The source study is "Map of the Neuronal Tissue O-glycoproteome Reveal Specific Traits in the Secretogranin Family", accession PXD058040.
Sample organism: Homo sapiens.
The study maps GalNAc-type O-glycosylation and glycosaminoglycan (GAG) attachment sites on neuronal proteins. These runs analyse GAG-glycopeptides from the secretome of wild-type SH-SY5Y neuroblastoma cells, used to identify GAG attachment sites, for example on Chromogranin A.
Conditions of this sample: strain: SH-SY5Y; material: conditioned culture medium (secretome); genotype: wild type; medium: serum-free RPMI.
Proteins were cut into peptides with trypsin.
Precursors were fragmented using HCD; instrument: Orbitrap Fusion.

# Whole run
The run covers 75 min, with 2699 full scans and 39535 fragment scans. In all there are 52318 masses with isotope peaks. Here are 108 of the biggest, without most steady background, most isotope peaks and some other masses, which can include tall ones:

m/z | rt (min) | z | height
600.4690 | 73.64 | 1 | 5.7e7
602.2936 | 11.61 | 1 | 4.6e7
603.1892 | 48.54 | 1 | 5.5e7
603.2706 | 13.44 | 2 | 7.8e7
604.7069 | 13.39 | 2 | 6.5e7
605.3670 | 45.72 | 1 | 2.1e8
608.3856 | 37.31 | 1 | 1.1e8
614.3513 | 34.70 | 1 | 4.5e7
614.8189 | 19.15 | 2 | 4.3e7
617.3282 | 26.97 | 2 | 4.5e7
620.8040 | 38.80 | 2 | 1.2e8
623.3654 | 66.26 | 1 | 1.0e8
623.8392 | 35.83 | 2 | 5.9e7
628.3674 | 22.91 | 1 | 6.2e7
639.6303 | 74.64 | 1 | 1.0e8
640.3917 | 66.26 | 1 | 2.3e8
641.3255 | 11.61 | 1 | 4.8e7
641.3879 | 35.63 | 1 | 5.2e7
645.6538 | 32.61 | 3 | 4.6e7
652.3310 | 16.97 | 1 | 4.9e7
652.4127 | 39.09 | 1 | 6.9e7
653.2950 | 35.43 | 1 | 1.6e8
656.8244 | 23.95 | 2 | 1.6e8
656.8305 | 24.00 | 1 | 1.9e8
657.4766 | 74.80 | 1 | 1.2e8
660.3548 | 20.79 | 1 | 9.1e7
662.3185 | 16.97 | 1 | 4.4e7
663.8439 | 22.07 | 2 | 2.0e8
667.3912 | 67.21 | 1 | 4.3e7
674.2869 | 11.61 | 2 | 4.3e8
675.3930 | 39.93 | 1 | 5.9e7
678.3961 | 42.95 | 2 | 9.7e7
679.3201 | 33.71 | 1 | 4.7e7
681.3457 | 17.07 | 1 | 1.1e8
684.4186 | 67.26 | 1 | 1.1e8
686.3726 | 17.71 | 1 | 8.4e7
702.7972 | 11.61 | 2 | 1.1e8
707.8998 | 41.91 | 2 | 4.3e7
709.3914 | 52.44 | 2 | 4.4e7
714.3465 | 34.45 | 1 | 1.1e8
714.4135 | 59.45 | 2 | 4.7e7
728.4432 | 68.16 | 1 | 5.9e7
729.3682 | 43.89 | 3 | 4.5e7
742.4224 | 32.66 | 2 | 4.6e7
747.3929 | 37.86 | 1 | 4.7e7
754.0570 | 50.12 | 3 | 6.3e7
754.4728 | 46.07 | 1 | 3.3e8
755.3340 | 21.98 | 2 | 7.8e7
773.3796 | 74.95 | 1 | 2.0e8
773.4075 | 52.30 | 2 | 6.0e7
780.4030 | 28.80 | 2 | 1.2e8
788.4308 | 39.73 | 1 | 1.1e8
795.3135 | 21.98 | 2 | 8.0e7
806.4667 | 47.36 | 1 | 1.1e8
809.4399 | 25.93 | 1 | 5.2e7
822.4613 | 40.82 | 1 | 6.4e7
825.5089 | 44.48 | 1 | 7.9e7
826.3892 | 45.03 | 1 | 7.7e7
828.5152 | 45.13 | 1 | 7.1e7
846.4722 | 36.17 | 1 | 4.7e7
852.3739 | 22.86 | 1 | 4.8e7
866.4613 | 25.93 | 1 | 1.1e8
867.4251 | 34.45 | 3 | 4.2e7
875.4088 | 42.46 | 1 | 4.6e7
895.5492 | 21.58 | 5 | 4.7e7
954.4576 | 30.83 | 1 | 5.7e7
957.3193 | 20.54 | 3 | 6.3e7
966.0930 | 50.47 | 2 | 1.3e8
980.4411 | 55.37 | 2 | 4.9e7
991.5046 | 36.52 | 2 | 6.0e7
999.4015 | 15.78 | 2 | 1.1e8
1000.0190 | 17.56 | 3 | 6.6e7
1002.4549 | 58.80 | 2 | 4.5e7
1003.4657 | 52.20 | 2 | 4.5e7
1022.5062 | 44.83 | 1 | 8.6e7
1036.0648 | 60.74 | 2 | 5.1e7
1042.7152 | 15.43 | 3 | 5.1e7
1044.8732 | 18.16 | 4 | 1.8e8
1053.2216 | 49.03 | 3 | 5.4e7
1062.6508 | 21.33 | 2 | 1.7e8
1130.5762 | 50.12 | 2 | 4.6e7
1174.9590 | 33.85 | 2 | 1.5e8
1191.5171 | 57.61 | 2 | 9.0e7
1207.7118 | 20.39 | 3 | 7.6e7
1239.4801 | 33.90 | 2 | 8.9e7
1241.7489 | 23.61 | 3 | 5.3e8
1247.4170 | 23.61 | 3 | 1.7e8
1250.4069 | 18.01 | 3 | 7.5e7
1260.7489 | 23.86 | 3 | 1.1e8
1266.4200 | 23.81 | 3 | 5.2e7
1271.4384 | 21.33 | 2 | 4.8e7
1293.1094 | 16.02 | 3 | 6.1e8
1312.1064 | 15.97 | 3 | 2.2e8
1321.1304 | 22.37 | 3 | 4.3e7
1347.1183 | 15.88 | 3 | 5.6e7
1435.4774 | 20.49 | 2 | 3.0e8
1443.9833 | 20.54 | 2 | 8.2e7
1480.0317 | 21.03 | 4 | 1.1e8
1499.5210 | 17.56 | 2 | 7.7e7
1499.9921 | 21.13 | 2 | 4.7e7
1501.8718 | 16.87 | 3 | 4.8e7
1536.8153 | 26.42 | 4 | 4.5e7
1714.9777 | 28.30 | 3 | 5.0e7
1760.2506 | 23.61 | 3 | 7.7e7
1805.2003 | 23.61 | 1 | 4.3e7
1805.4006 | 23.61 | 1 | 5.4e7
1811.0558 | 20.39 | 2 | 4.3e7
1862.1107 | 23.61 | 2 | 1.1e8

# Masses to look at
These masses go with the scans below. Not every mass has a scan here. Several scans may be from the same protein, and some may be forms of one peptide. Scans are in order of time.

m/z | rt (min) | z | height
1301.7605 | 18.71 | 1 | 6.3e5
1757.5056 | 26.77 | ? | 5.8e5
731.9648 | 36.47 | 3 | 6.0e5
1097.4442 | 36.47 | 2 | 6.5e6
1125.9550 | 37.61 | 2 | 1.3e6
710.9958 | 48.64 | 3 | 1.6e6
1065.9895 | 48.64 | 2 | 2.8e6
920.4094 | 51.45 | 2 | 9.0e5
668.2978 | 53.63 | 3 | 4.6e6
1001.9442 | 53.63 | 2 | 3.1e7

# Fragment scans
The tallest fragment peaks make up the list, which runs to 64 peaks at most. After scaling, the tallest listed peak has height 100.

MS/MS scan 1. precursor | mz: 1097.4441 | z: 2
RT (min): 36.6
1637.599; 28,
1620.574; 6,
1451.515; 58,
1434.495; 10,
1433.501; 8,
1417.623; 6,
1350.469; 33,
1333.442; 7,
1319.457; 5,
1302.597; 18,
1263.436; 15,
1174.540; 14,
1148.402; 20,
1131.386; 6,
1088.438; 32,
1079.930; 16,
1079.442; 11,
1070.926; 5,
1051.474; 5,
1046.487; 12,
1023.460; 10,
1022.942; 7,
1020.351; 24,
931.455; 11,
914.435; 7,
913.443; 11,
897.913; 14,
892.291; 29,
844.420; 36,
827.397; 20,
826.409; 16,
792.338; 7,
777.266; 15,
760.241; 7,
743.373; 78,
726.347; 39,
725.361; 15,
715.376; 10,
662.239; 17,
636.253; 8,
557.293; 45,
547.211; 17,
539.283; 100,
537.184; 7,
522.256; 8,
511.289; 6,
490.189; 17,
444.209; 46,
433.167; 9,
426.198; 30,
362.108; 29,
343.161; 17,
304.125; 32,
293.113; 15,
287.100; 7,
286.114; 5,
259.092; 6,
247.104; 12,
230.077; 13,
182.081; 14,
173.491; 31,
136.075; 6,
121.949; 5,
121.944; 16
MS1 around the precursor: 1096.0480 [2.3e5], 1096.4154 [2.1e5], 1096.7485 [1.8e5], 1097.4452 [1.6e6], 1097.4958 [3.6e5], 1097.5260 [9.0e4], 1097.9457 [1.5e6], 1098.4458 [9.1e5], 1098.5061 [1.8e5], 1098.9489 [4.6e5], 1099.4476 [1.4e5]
Ion assignments:
b5-H2O+ 539.283
b6+ 743.373
y14+ 1451.515
b4+ 444.209
b5+ 557.293
b6-NH3+ 726.347
b7+ 844.420
y13+ 1350.469
parent-H2O++ 1088.438
y3+ 304.125
b4-H2O+ 426.198
y9+ 892.291
y15+ 1637.599
y10+ 1020.351
b7-NH3+ 827.397
y11+ 1148.402
b11+ 1302.597
y5+ 490.189
y6+ 547.211
y7+ 662.239
b3+ 343.161
b7-H2O+ 826.409
b6-H2O+ 725.361
y12+ 1263.436
y8+ 777.266
b10+ 1174.540
b2+ 230.077
y2+ 247.104
b9+ 1046.487
b8+ 931.455
b8-H2O+ 913.443
y14-NH3+ 1434.495
a6+ 715.376
y4+ 433.167
y14-H2O+ 1433.501
y3-NH3+ 287.100
y13-NH3+ 1333.442
y8-NH3+ 760.241
b12+ 1417.623
y11-NH3+ 1131.386
y15-NH3+ 1620.574
y3-H2O+ 286.114
Best match: DNLTLWTSDQQDDDGGEGNN [firm]
From: 14-3-3 protein gamma (YWHAG, P61981)

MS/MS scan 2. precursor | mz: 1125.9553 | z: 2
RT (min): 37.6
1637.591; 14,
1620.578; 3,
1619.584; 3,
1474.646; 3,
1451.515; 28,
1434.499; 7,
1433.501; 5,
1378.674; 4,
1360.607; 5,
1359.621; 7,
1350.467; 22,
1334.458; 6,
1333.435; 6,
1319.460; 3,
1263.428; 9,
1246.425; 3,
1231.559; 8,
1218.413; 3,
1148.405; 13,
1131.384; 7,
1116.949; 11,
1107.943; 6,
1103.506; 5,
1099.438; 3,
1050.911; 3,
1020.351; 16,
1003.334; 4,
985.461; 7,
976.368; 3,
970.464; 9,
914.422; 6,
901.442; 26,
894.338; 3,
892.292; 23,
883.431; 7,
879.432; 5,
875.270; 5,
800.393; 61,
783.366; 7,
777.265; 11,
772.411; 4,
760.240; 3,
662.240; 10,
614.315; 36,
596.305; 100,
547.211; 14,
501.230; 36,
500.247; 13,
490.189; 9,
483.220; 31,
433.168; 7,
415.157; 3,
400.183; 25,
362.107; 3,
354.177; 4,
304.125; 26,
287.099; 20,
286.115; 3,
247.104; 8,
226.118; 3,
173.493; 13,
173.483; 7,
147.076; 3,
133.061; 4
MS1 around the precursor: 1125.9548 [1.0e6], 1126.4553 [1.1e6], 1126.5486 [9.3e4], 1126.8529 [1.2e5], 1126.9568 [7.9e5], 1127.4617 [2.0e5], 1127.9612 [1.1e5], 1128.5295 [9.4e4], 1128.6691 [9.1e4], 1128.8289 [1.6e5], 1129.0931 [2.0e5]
Ion assignments:
b5-H2O+ 596.305
b6+ 800.393
b4+ 501.230
b5+ 614.315
b4-H2O+ 483.220
y14+ 1451.515
y3+ 304.125
b7+ 901.442
b3+ 400.183
y9+ 892.292
y13+ 1350.467
b2+ 287.099
y10+ 1020.351
y6+ 547.211
y15+ 1637.591
y11+ 1148.405
parent-H2O++ 1116.949
y8+ 777.265
y7+ 662.240
b8-H2O+ 970.464
y5+ 490.189
y12+ 1263.428
y2+ 247.104
b10+ 1231.559
y14-NH3+ 1434.499
b7-H2O+ 883.431
b6-NH3+ 783.366
b11+ 1359.621
y11-NH3+ 1131.384
y4+ 433.168
y13-NH3+ 1333.435
y14-H2O+ 1433.501
b9+ 1103.506
y9-NH3+ 875.270
y1+ 133.061
y15-NH3+ 1620.578
y8-NH3+ 760.240
b12+ 1474.646
y3-H2O+ 286.115
y15-H2O+ 1619.584
y4-H2O+ 415.157
Best match: [+57.0215]-DNLTLWTSDQQDDDGGEGNN [tentative] / D[+57.0215]NLTLWTSDQQDDDGGEGNN [speculative]
The peaks do not settle the modification site.
From: 14-3-3 protein gamma (YWHAG, P61981), if the peptide is right

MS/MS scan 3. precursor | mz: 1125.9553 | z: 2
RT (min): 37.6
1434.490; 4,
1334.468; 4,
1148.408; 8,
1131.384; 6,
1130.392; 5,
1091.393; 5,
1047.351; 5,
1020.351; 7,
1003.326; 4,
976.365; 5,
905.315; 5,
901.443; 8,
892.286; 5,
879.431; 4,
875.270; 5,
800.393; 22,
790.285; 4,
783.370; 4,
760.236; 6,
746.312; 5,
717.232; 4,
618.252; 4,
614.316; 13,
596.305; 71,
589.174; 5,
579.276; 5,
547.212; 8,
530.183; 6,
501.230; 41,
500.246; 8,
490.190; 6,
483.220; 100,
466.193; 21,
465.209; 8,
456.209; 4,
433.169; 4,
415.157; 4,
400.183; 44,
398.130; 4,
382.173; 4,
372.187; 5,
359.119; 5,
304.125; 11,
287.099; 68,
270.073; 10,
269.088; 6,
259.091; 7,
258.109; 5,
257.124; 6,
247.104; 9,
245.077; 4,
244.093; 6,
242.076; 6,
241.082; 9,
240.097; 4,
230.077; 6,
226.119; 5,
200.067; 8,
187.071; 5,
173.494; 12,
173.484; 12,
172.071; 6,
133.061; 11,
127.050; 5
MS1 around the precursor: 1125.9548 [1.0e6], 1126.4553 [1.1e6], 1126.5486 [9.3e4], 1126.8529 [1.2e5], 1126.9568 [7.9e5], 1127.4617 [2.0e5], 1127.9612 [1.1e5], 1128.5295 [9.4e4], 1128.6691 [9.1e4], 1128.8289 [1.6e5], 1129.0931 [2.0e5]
Relative to scan 1, the neutral mass is about 57.02 Da heavier. Recurring here: scan 1's y2+, y3+, y4+, y5+, y6+, y9+, y10+ and y11+. Shifted by that mass: that scan's b2+ to 287.099, b3+ to 400.183, b4+ to 501.230, b5+ to 614.316, b6+ to 800.393.
Ion assignments:
b4-H2O+ 483.220
b5-H2O+ 596.305
b2+ 287.099
b3+ 400.183
b4+ 501.230
b6+ 800.393
b5+ 614.316
y1+ 133.061
y3+ 304.125
b2-NH3+ 270.073
y2+ 247.104
b7+ 901.443
y6+ 547.212
y11+ 1148.408
y10+ 1020.351
QQ internal 257.124
b2-H2O+ 269.088
y11-NH3+ 1131.384
y6-NH3+ 530.183
GN internal 172.071
y2-NH3+ 230.077
DQ internal 244.093
y8-NH3+ 760.236
y5+ 490.190
y11-H2O+ 1130.392
GE internal 187.071
y9-NH3+ 875.270
QDD internal 359.119
a3+ 372.187
y9+ 892.286
y10-NH3+ 1003.326
b6-NH3+ 783.370
y4-H2O+ 415.157
b3-H2O+ 382.173
y4+ 433.169
y14-NH3+ 1434.490
Best match: [+57.0215]-DNLTLWTSDQQDDDGGEGNN [fair]
From: 14-3-3 protein gamma (YWHAG, P61981), if the peptide is right

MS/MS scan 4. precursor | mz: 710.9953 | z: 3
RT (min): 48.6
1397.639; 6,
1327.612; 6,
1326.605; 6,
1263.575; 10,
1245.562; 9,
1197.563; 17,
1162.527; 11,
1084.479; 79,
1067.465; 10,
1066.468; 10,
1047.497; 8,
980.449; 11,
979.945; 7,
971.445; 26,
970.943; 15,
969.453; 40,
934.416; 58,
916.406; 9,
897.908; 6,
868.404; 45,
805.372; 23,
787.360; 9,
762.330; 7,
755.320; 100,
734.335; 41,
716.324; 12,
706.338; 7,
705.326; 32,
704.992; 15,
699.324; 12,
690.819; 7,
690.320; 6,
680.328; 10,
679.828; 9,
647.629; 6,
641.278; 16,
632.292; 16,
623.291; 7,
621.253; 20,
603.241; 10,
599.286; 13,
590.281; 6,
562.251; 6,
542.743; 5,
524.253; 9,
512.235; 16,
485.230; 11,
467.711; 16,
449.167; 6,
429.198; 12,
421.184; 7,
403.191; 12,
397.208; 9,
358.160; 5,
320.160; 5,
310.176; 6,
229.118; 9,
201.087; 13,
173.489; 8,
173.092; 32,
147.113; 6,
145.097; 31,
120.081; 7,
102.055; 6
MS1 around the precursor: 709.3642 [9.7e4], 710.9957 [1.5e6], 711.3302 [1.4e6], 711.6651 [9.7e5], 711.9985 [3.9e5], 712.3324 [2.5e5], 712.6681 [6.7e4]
Ion assignments:
y6+ 755.320
y9+ 1084.479
b9+ 934.416
y7+ 868.404
b7+ 734.335
y8+ 969.453
b2+ 173.092
parent-NH3+++ 705.326
a2+ 145.097
y17-H2O++ iso1 971.445
b8+ 805.372
b6+ 621.253
y10+ 1197.563
y4+ 512.235
y5+ 641.278
parent-H2O+++ 704.992
y17-H2O++ 970.943
y10++ 599.286
AE internal 201.087
b7-H2O+ 716.324
AELD internal 429.198
y12++ 699.324
b11+ 1162.527
y8++ 485.230
y17++ iso1 980.449
y9-H2O+ iso1 1067.465
b12+ 1263.575
y9-H2O+ 1066.468
b6-H2O+ 603.241
b9-H2O+ 916.406
y3+ 397.208
LD internal 229.118
b12-H2O+ 1245.562
b8-H2O+ 787.360
b10+ 1047.497
y17++ 979.945
a7+ 706.338
y12-H2O++ iso1 690.819
Imm-F 120.081
y1+ 147.113
y11+ iso1 1327.612
y12+ 1397.639
AFDD internal 449.167
Imm-E 102.055
y12-H2O++ 690.320
y2+ 310.176
y11+ 1326.605
y10-H2O++ 590.281
y9++ 542.743
ELD internal 358.160
b3+ 320.160
Best match: TAFDDAIAELDTLNEDSYK [firm]
From: 14-3-3 protein gamma (YWHAG, P61981)

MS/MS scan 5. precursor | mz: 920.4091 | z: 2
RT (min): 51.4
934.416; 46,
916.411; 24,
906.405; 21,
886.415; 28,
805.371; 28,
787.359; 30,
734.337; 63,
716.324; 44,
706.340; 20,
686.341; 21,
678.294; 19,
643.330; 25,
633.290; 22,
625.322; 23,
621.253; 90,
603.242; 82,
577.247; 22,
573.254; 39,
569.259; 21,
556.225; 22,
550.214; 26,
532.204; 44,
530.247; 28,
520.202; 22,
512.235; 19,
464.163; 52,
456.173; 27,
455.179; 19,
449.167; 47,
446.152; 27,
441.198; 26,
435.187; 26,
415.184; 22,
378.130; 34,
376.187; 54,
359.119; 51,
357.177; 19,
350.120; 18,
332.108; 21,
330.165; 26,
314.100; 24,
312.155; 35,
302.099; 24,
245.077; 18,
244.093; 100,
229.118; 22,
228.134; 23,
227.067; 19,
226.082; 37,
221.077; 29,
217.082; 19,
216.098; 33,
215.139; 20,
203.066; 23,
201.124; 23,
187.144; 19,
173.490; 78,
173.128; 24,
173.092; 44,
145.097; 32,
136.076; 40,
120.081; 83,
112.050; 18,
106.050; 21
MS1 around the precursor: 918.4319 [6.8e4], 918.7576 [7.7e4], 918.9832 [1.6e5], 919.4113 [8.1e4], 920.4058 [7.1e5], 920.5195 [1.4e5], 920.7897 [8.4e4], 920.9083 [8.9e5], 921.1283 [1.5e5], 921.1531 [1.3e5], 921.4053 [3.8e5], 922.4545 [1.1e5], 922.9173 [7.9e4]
Against scan 4, this peptide measures about 291.16 Da lighter. Recurring here: scan 4's b2+, b6+, b7+, b8+ and b9+. Moved by the same mass: scan 4's y3+ to 106.050 (y1+ here), y4+ to 221.077 (y2+ here), y5+ to 350.120 (y3+ here), y6+ to 464.163 (y4+ here), y7+ to 577.247 (y5+ here).
Ion assignments:
NE internal 244.093
b6+ 621.253
Imm-F 120.081
b6-H2O+ 603.242
b7+ 734.337
y4+ 464.163
NED internal 359.119
AFDD internal 449.167
b9+ 934.416
b2+ 173.092
b5-H2O+ 532.204
b7-H2O+ 716.324
NE-H2O internal 226.082
LDT-H2O internal 312.155
FDD internal 378.130
NE-CO internal 216.098
a2+ 145.097
b8-H2O+ 787.359
y2+ 221.077
b8+ 805.371
y4-H2O+ 446.152
b4+ 435.187
b5+ 550.214
LDT internal 330.165
b9-H2O+ 916.411
DDA internal 302.099
LN internal 228.134
y2-H2O+ 203.066
LD-CO internal 201.124
LD internal 229.118
y5+ 577.247
DDAI internal 415.184
y1+ 106.050
y3-H2O+ 332.108
y8+ 906.405
a7+ 706.340
TL internal 215.139
ED-H2O internal 227.067
TL-CO internal 187.144
LNE internal 357.177
DT internal 217.082
y6+ 678.294
ED internal 245.077
y3+ 350.120
Best match: TAFDDAIAELDTLNEDS [firm]
From: 14-3-3 protein gamma (YWHAG, P61981)

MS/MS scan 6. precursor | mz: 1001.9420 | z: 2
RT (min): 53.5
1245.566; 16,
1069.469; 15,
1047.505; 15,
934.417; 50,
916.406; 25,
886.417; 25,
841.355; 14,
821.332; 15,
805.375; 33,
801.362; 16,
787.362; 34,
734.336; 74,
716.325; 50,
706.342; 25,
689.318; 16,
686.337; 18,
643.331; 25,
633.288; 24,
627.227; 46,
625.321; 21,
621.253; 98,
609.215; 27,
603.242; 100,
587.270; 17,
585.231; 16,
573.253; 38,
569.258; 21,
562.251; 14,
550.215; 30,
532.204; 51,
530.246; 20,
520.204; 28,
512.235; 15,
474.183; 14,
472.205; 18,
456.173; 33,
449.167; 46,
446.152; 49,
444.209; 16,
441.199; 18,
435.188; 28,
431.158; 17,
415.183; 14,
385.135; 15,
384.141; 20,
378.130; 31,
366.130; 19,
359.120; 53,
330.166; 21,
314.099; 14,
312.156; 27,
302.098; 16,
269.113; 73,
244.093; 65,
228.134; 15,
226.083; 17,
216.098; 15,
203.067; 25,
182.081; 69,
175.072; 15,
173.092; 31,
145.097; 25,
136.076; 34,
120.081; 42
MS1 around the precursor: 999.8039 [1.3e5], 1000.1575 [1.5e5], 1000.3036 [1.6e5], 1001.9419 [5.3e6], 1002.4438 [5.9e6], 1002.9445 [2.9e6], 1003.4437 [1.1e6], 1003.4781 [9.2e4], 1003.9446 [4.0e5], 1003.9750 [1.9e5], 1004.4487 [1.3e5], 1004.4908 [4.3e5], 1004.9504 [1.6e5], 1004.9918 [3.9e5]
Relative to scan 4, this peptide measures about 128.09 Da lighter. Shared peaks include that scan's b2+, b6+, b7+, b8+, b9+ and b10+. Moved by the same mass: scan 4's y2+ to 182.081 (y1+ here), y3+ to 269.113 (y2+ here), y4+ to 384.141 (y3+ here), y6+ to 627.227 (y5+ here), y8+ to 841.355 (y7+ here).
Ion assignments:
b6-H2O+ 603.242
b6+ 621.253
b7+ 734.336
y2+ 269.113
y1+ 182.081
NE internal 244.093
NED internal 359.120
b5-H2O+ 532.204
b9+ 934.417
b7-H2O+ 716.325
NEDS internal 446.152
y5+ 627.227
AFDD internal 449.167
Imm-F 120.081
Imm-Y 136.076
b8-H2O+ 787.362
b8+ 805.375
FDD internal 378.130
b2+ 173.092
b5+ 550.215
b4+ 435.188
y5-H2O+ 609.215
LDT-H2O internal 312.156
a2+ 145.097
a7+ 706.342
b9-H2O+ 916.406
DS internal 203.067
LDT internal 330.166
y3+ 384.141
y3-H2O+ 366.130
LNED internal 472.205
NE-H2O internal 226.083
b12-H2O+ 1245.566
DTLN internal 444.209
DDA internal 302.098
NE-CO internal 216.098
b10+ 1047.505
LN internal 228.134
DS-CO internal 175.072
y9+ 1069.469
y7+ 841.355
DDAI internal 415.183
Best match: TAFDDAIAELDTLNEDSY [firm]
From: 14-3-3 protein gamma (YWHAG, P61981)

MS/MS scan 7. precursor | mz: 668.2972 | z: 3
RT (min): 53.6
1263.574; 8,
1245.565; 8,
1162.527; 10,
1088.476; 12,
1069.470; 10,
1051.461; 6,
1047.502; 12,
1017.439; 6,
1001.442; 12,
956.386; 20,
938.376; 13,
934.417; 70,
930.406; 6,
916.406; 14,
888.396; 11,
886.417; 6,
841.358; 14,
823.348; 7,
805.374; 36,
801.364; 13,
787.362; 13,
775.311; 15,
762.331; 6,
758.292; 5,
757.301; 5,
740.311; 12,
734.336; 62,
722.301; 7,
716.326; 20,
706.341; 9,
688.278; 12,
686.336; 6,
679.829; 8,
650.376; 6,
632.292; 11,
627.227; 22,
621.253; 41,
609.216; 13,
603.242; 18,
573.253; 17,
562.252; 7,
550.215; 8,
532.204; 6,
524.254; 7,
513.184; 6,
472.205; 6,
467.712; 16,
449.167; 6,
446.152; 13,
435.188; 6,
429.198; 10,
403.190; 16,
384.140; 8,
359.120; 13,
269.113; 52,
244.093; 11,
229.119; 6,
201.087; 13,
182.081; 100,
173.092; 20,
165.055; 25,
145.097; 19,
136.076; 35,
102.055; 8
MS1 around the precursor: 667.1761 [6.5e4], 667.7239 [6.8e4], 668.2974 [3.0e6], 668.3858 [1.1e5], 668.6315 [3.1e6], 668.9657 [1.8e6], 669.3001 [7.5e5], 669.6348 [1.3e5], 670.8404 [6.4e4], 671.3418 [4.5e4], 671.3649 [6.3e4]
Same neutral mass as scan 6, at another charge and at about the same time. Recurring here: scan 6's b9+, b10+, y1+, y2+, y3+, y5+, y7+ and y9+.
Ion assignments:
y1+ 182.081
b9+ 934.417
b7+ 734.336
y2+ 269.113
b6+ 621.253
b8+ 805.374
Imm-Y 136.076
y5+ 627.227
b7-H2O+ 716.326
b2+ 173.092
y8+ 956.386
a2+ 145.097
b6-H2O+ 603.242
y7+ 841.358
b9-H2O+ 916.406
NEDS internal 446.152
y8-H2O+ 938.376
AE internal 201.087
NED internal 359.120
b8-H2O+ 787.362
y5-H2O+ 609.216
b10+ 1047.502
y6+ 740.311
NE internal 244.093
y9+ 1069.470
b11+ 1162.527
AELD internal 429.198
a7+ 706.341
b12-H2O+ 1245.565
b5+ 550.215
y3+ 384.140
b12+ 1263.574
Imm-E 102.055
y6-H2O+ 722.301
y7-H2O+ 823.348
LD internal 229.119
y4+ 513.184
b4+ 435.188
LNED internal 472.205
AFDD internal 449.167
y9-H2O+ 1051.461
b5-H2O+ 532.204
Best match: TAFDDAIAELDTLNEDSY [firm]
From: 14-3-3 protein gamma (YWHAG, P61981)

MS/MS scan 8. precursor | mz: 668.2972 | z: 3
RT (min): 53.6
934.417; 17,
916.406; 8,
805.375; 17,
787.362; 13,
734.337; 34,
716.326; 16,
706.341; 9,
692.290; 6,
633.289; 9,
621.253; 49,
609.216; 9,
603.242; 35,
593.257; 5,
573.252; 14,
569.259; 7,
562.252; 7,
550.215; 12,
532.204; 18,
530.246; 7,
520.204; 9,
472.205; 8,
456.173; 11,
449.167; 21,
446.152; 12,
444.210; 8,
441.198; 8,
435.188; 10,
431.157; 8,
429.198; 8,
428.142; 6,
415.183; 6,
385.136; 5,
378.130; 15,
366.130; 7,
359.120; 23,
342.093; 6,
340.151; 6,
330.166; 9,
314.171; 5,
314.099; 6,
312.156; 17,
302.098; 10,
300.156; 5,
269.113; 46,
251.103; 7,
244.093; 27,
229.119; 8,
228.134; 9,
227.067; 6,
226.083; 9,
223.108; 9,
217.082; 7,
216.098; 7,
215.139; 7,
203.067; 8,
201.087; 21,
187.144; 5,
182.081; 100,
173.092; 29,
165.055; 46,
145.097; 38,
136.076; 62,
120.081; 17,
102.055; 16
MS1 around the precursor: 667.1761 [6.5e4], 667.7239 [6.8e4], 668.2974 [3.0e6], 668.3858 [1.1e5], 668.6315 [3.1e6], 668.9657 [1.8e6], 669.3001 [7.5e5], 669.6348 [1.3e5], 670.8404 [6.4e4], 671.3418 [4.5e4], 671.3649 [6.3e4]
Same precursor as scan 7 and at about the same time. The peaks in common include scan 7's b4+, b5+, b6+, b7+, b8+, b9+, y1+ and y2+.
Ion assignments:
y1+ 182.081
Imm-Y 136.076
b6+ 621.253
y2+ 269.113
a2+ 145.097
b6-H2O+ 603.242
b7+ 734.337
b2+ 173.092
NE internal 244.093
NED internal 359.120
AFDD internal 449.167
AE internal 201.087
b5-H2O+ 532.204
b9+ 934.417
Imm-F 120.081
b8+ 805.375
LDT-H2O internal 312.156
Imm-E 102.055
b7-H2O+ 716.326
FDD internal 378.130
b8-H2O+ 787.362
b5+ 550.215
NEDS internal 446.152
b4+ 435.188
DDA internal 302.098
y5-H2O+ 609.216
a7+ 706.341
NE-H2O internal 226.083
LDT internal 330.166
LN internal 228.134
b9-H2O+ 916.406
AELD internal 429.198
DS internal 203.067
LD internal 229.119
LNED internal 472.205
DTLN internal 444.210
y3-H2O+ 366.130
NE-CO internal 216.098
y2-H2O+ 251.103
DT internal 217.082
TL internal 215.139
DDAI internal 415.183
IAE internal 314.171
DAI internal 300.156
a6+ 593.257
TL-CO internal 187.144
Best match: TAFDDAIAELDTLNEDSY [firm]
From: 14-3-3 protein gamma (YWHAG, P61981)

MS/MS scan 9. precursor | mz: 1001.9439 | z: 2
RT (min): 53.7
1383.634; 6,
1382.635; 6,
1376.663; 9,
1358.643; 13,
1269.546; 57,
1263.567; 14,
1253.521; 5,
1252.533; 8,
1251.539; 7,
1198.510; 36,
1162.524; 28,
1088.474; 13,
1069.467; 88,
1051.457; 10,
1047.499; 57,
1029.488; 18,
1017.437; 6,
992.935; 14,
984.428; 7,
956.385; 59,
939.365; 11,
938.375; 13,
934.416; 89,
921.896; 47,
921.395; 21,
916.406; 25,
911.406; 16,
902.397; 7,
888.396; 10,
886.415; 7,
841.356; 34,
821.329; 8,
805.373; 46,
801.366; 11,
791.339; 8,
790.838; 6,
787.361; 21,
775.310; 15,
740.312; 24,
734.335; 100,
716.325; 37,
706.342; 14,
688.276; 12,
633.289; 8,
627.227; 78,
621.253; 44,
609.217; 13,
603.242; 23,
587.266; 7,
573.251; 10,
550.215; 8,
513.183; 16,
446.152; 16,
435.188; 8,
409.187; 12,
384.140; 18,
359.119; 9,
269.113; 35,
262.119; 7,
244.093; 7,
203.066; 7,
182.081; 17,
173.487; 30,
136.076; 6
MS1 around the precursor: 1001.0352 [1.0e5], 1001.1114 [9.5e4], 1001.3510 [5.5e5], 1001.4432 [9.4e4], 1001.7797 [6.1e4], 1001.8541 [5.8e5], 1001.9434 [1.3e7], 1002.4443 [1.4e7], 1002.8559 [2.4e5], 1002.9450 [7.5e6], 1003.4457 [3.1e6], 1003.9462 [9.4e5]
The same neutral mass as scan 7, at another charge and at about the same time. Recurring here: scan 7's y2+, y3+, y4+, y5+, y6+, y7+, y8+ and y9+.
Ion assignments:
b7+ 734.335
b9+ 934.416
y9+ 1069.467
y5+ 627.227
y8+ 956.385
y11+ 1269.546
b10+ 1047.499
b8+ 805.373
b6+ 621.253
b7-H2O+ 716.325
y10+ 1198.510
y2+ 269.113
y7+ 841.356
b11+ 1162.524
b9-H2O+ 916.406
y6+ 740.312
b6-H2O+ 603.242
b8-H2O+ 787.361
y3+ 384.140
b10-H2O+ 1029.488
y1+ 182.081
NEDS internal 446.152
y4+ 513.183
b12+ 1263.567
parent-H2O++ 992.935
a7+ 706.342
b13-H2O+ 1358.643
y8-H2O+ 938.375
y5-H2O+ 609.217
y8-NH3+ 939.365
y9-H2O+ 1051.457
NED internal 359.119
b13+ 1376.663
y11-NH3+ 1252.533
b5+ 550.215
b4+ 435.188
y11-H2O+ 1251.539
DS internal 203.066
NE internal 244.093
y12+ iso1 1383.634
Imm-Y 136.076
y12+ 1382.635
Best match: TAFDDAIAELDTLNEDSY [firm]
From: 14-3-3 protein gamma (YWHAG, P61981)

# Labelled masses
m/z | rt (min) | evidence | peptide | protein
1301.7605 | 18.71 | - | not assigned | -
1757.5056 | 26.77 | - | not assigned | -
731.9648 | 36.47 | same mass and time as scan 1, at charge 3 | DNLTLWTSDQQDDDGGEGNN | YWHAG
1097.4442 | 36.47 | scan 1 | DNLTLWTSDQQDDDGGEGNN | YWHAG
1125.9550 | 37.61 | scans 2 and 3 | [+57.0215]-DNLTLWTSDQQDDDGGEGNN (uncertain) | YWHAG, if the peptide is right
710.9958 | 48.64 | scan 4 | TAFDDAIAELDTLNEDSYK | YWHAG
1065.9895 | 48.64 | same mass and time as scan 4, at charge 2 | TAFDDAIAELDTLNEDSYK | YWHAG
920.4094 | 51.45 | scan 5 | TAFDDAIAELDTLNEDS | YWHAG
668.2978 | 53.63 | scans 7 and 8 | TAFDDAIAELDTLNEDSY | YWHAG
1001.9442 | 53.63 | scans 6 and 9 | TAFDDAIAELDTLNEDSY | YWHAG

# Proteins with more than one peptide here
- Scans 1, 4, 5, 6, 7, 8 and 9: 4 peptides of 14-3-3 protein gamma (YWHAG, P61981). These scans cover residues 199-217 and 228-247 of its 247 residues. Scans 2 and 3 may belong here too.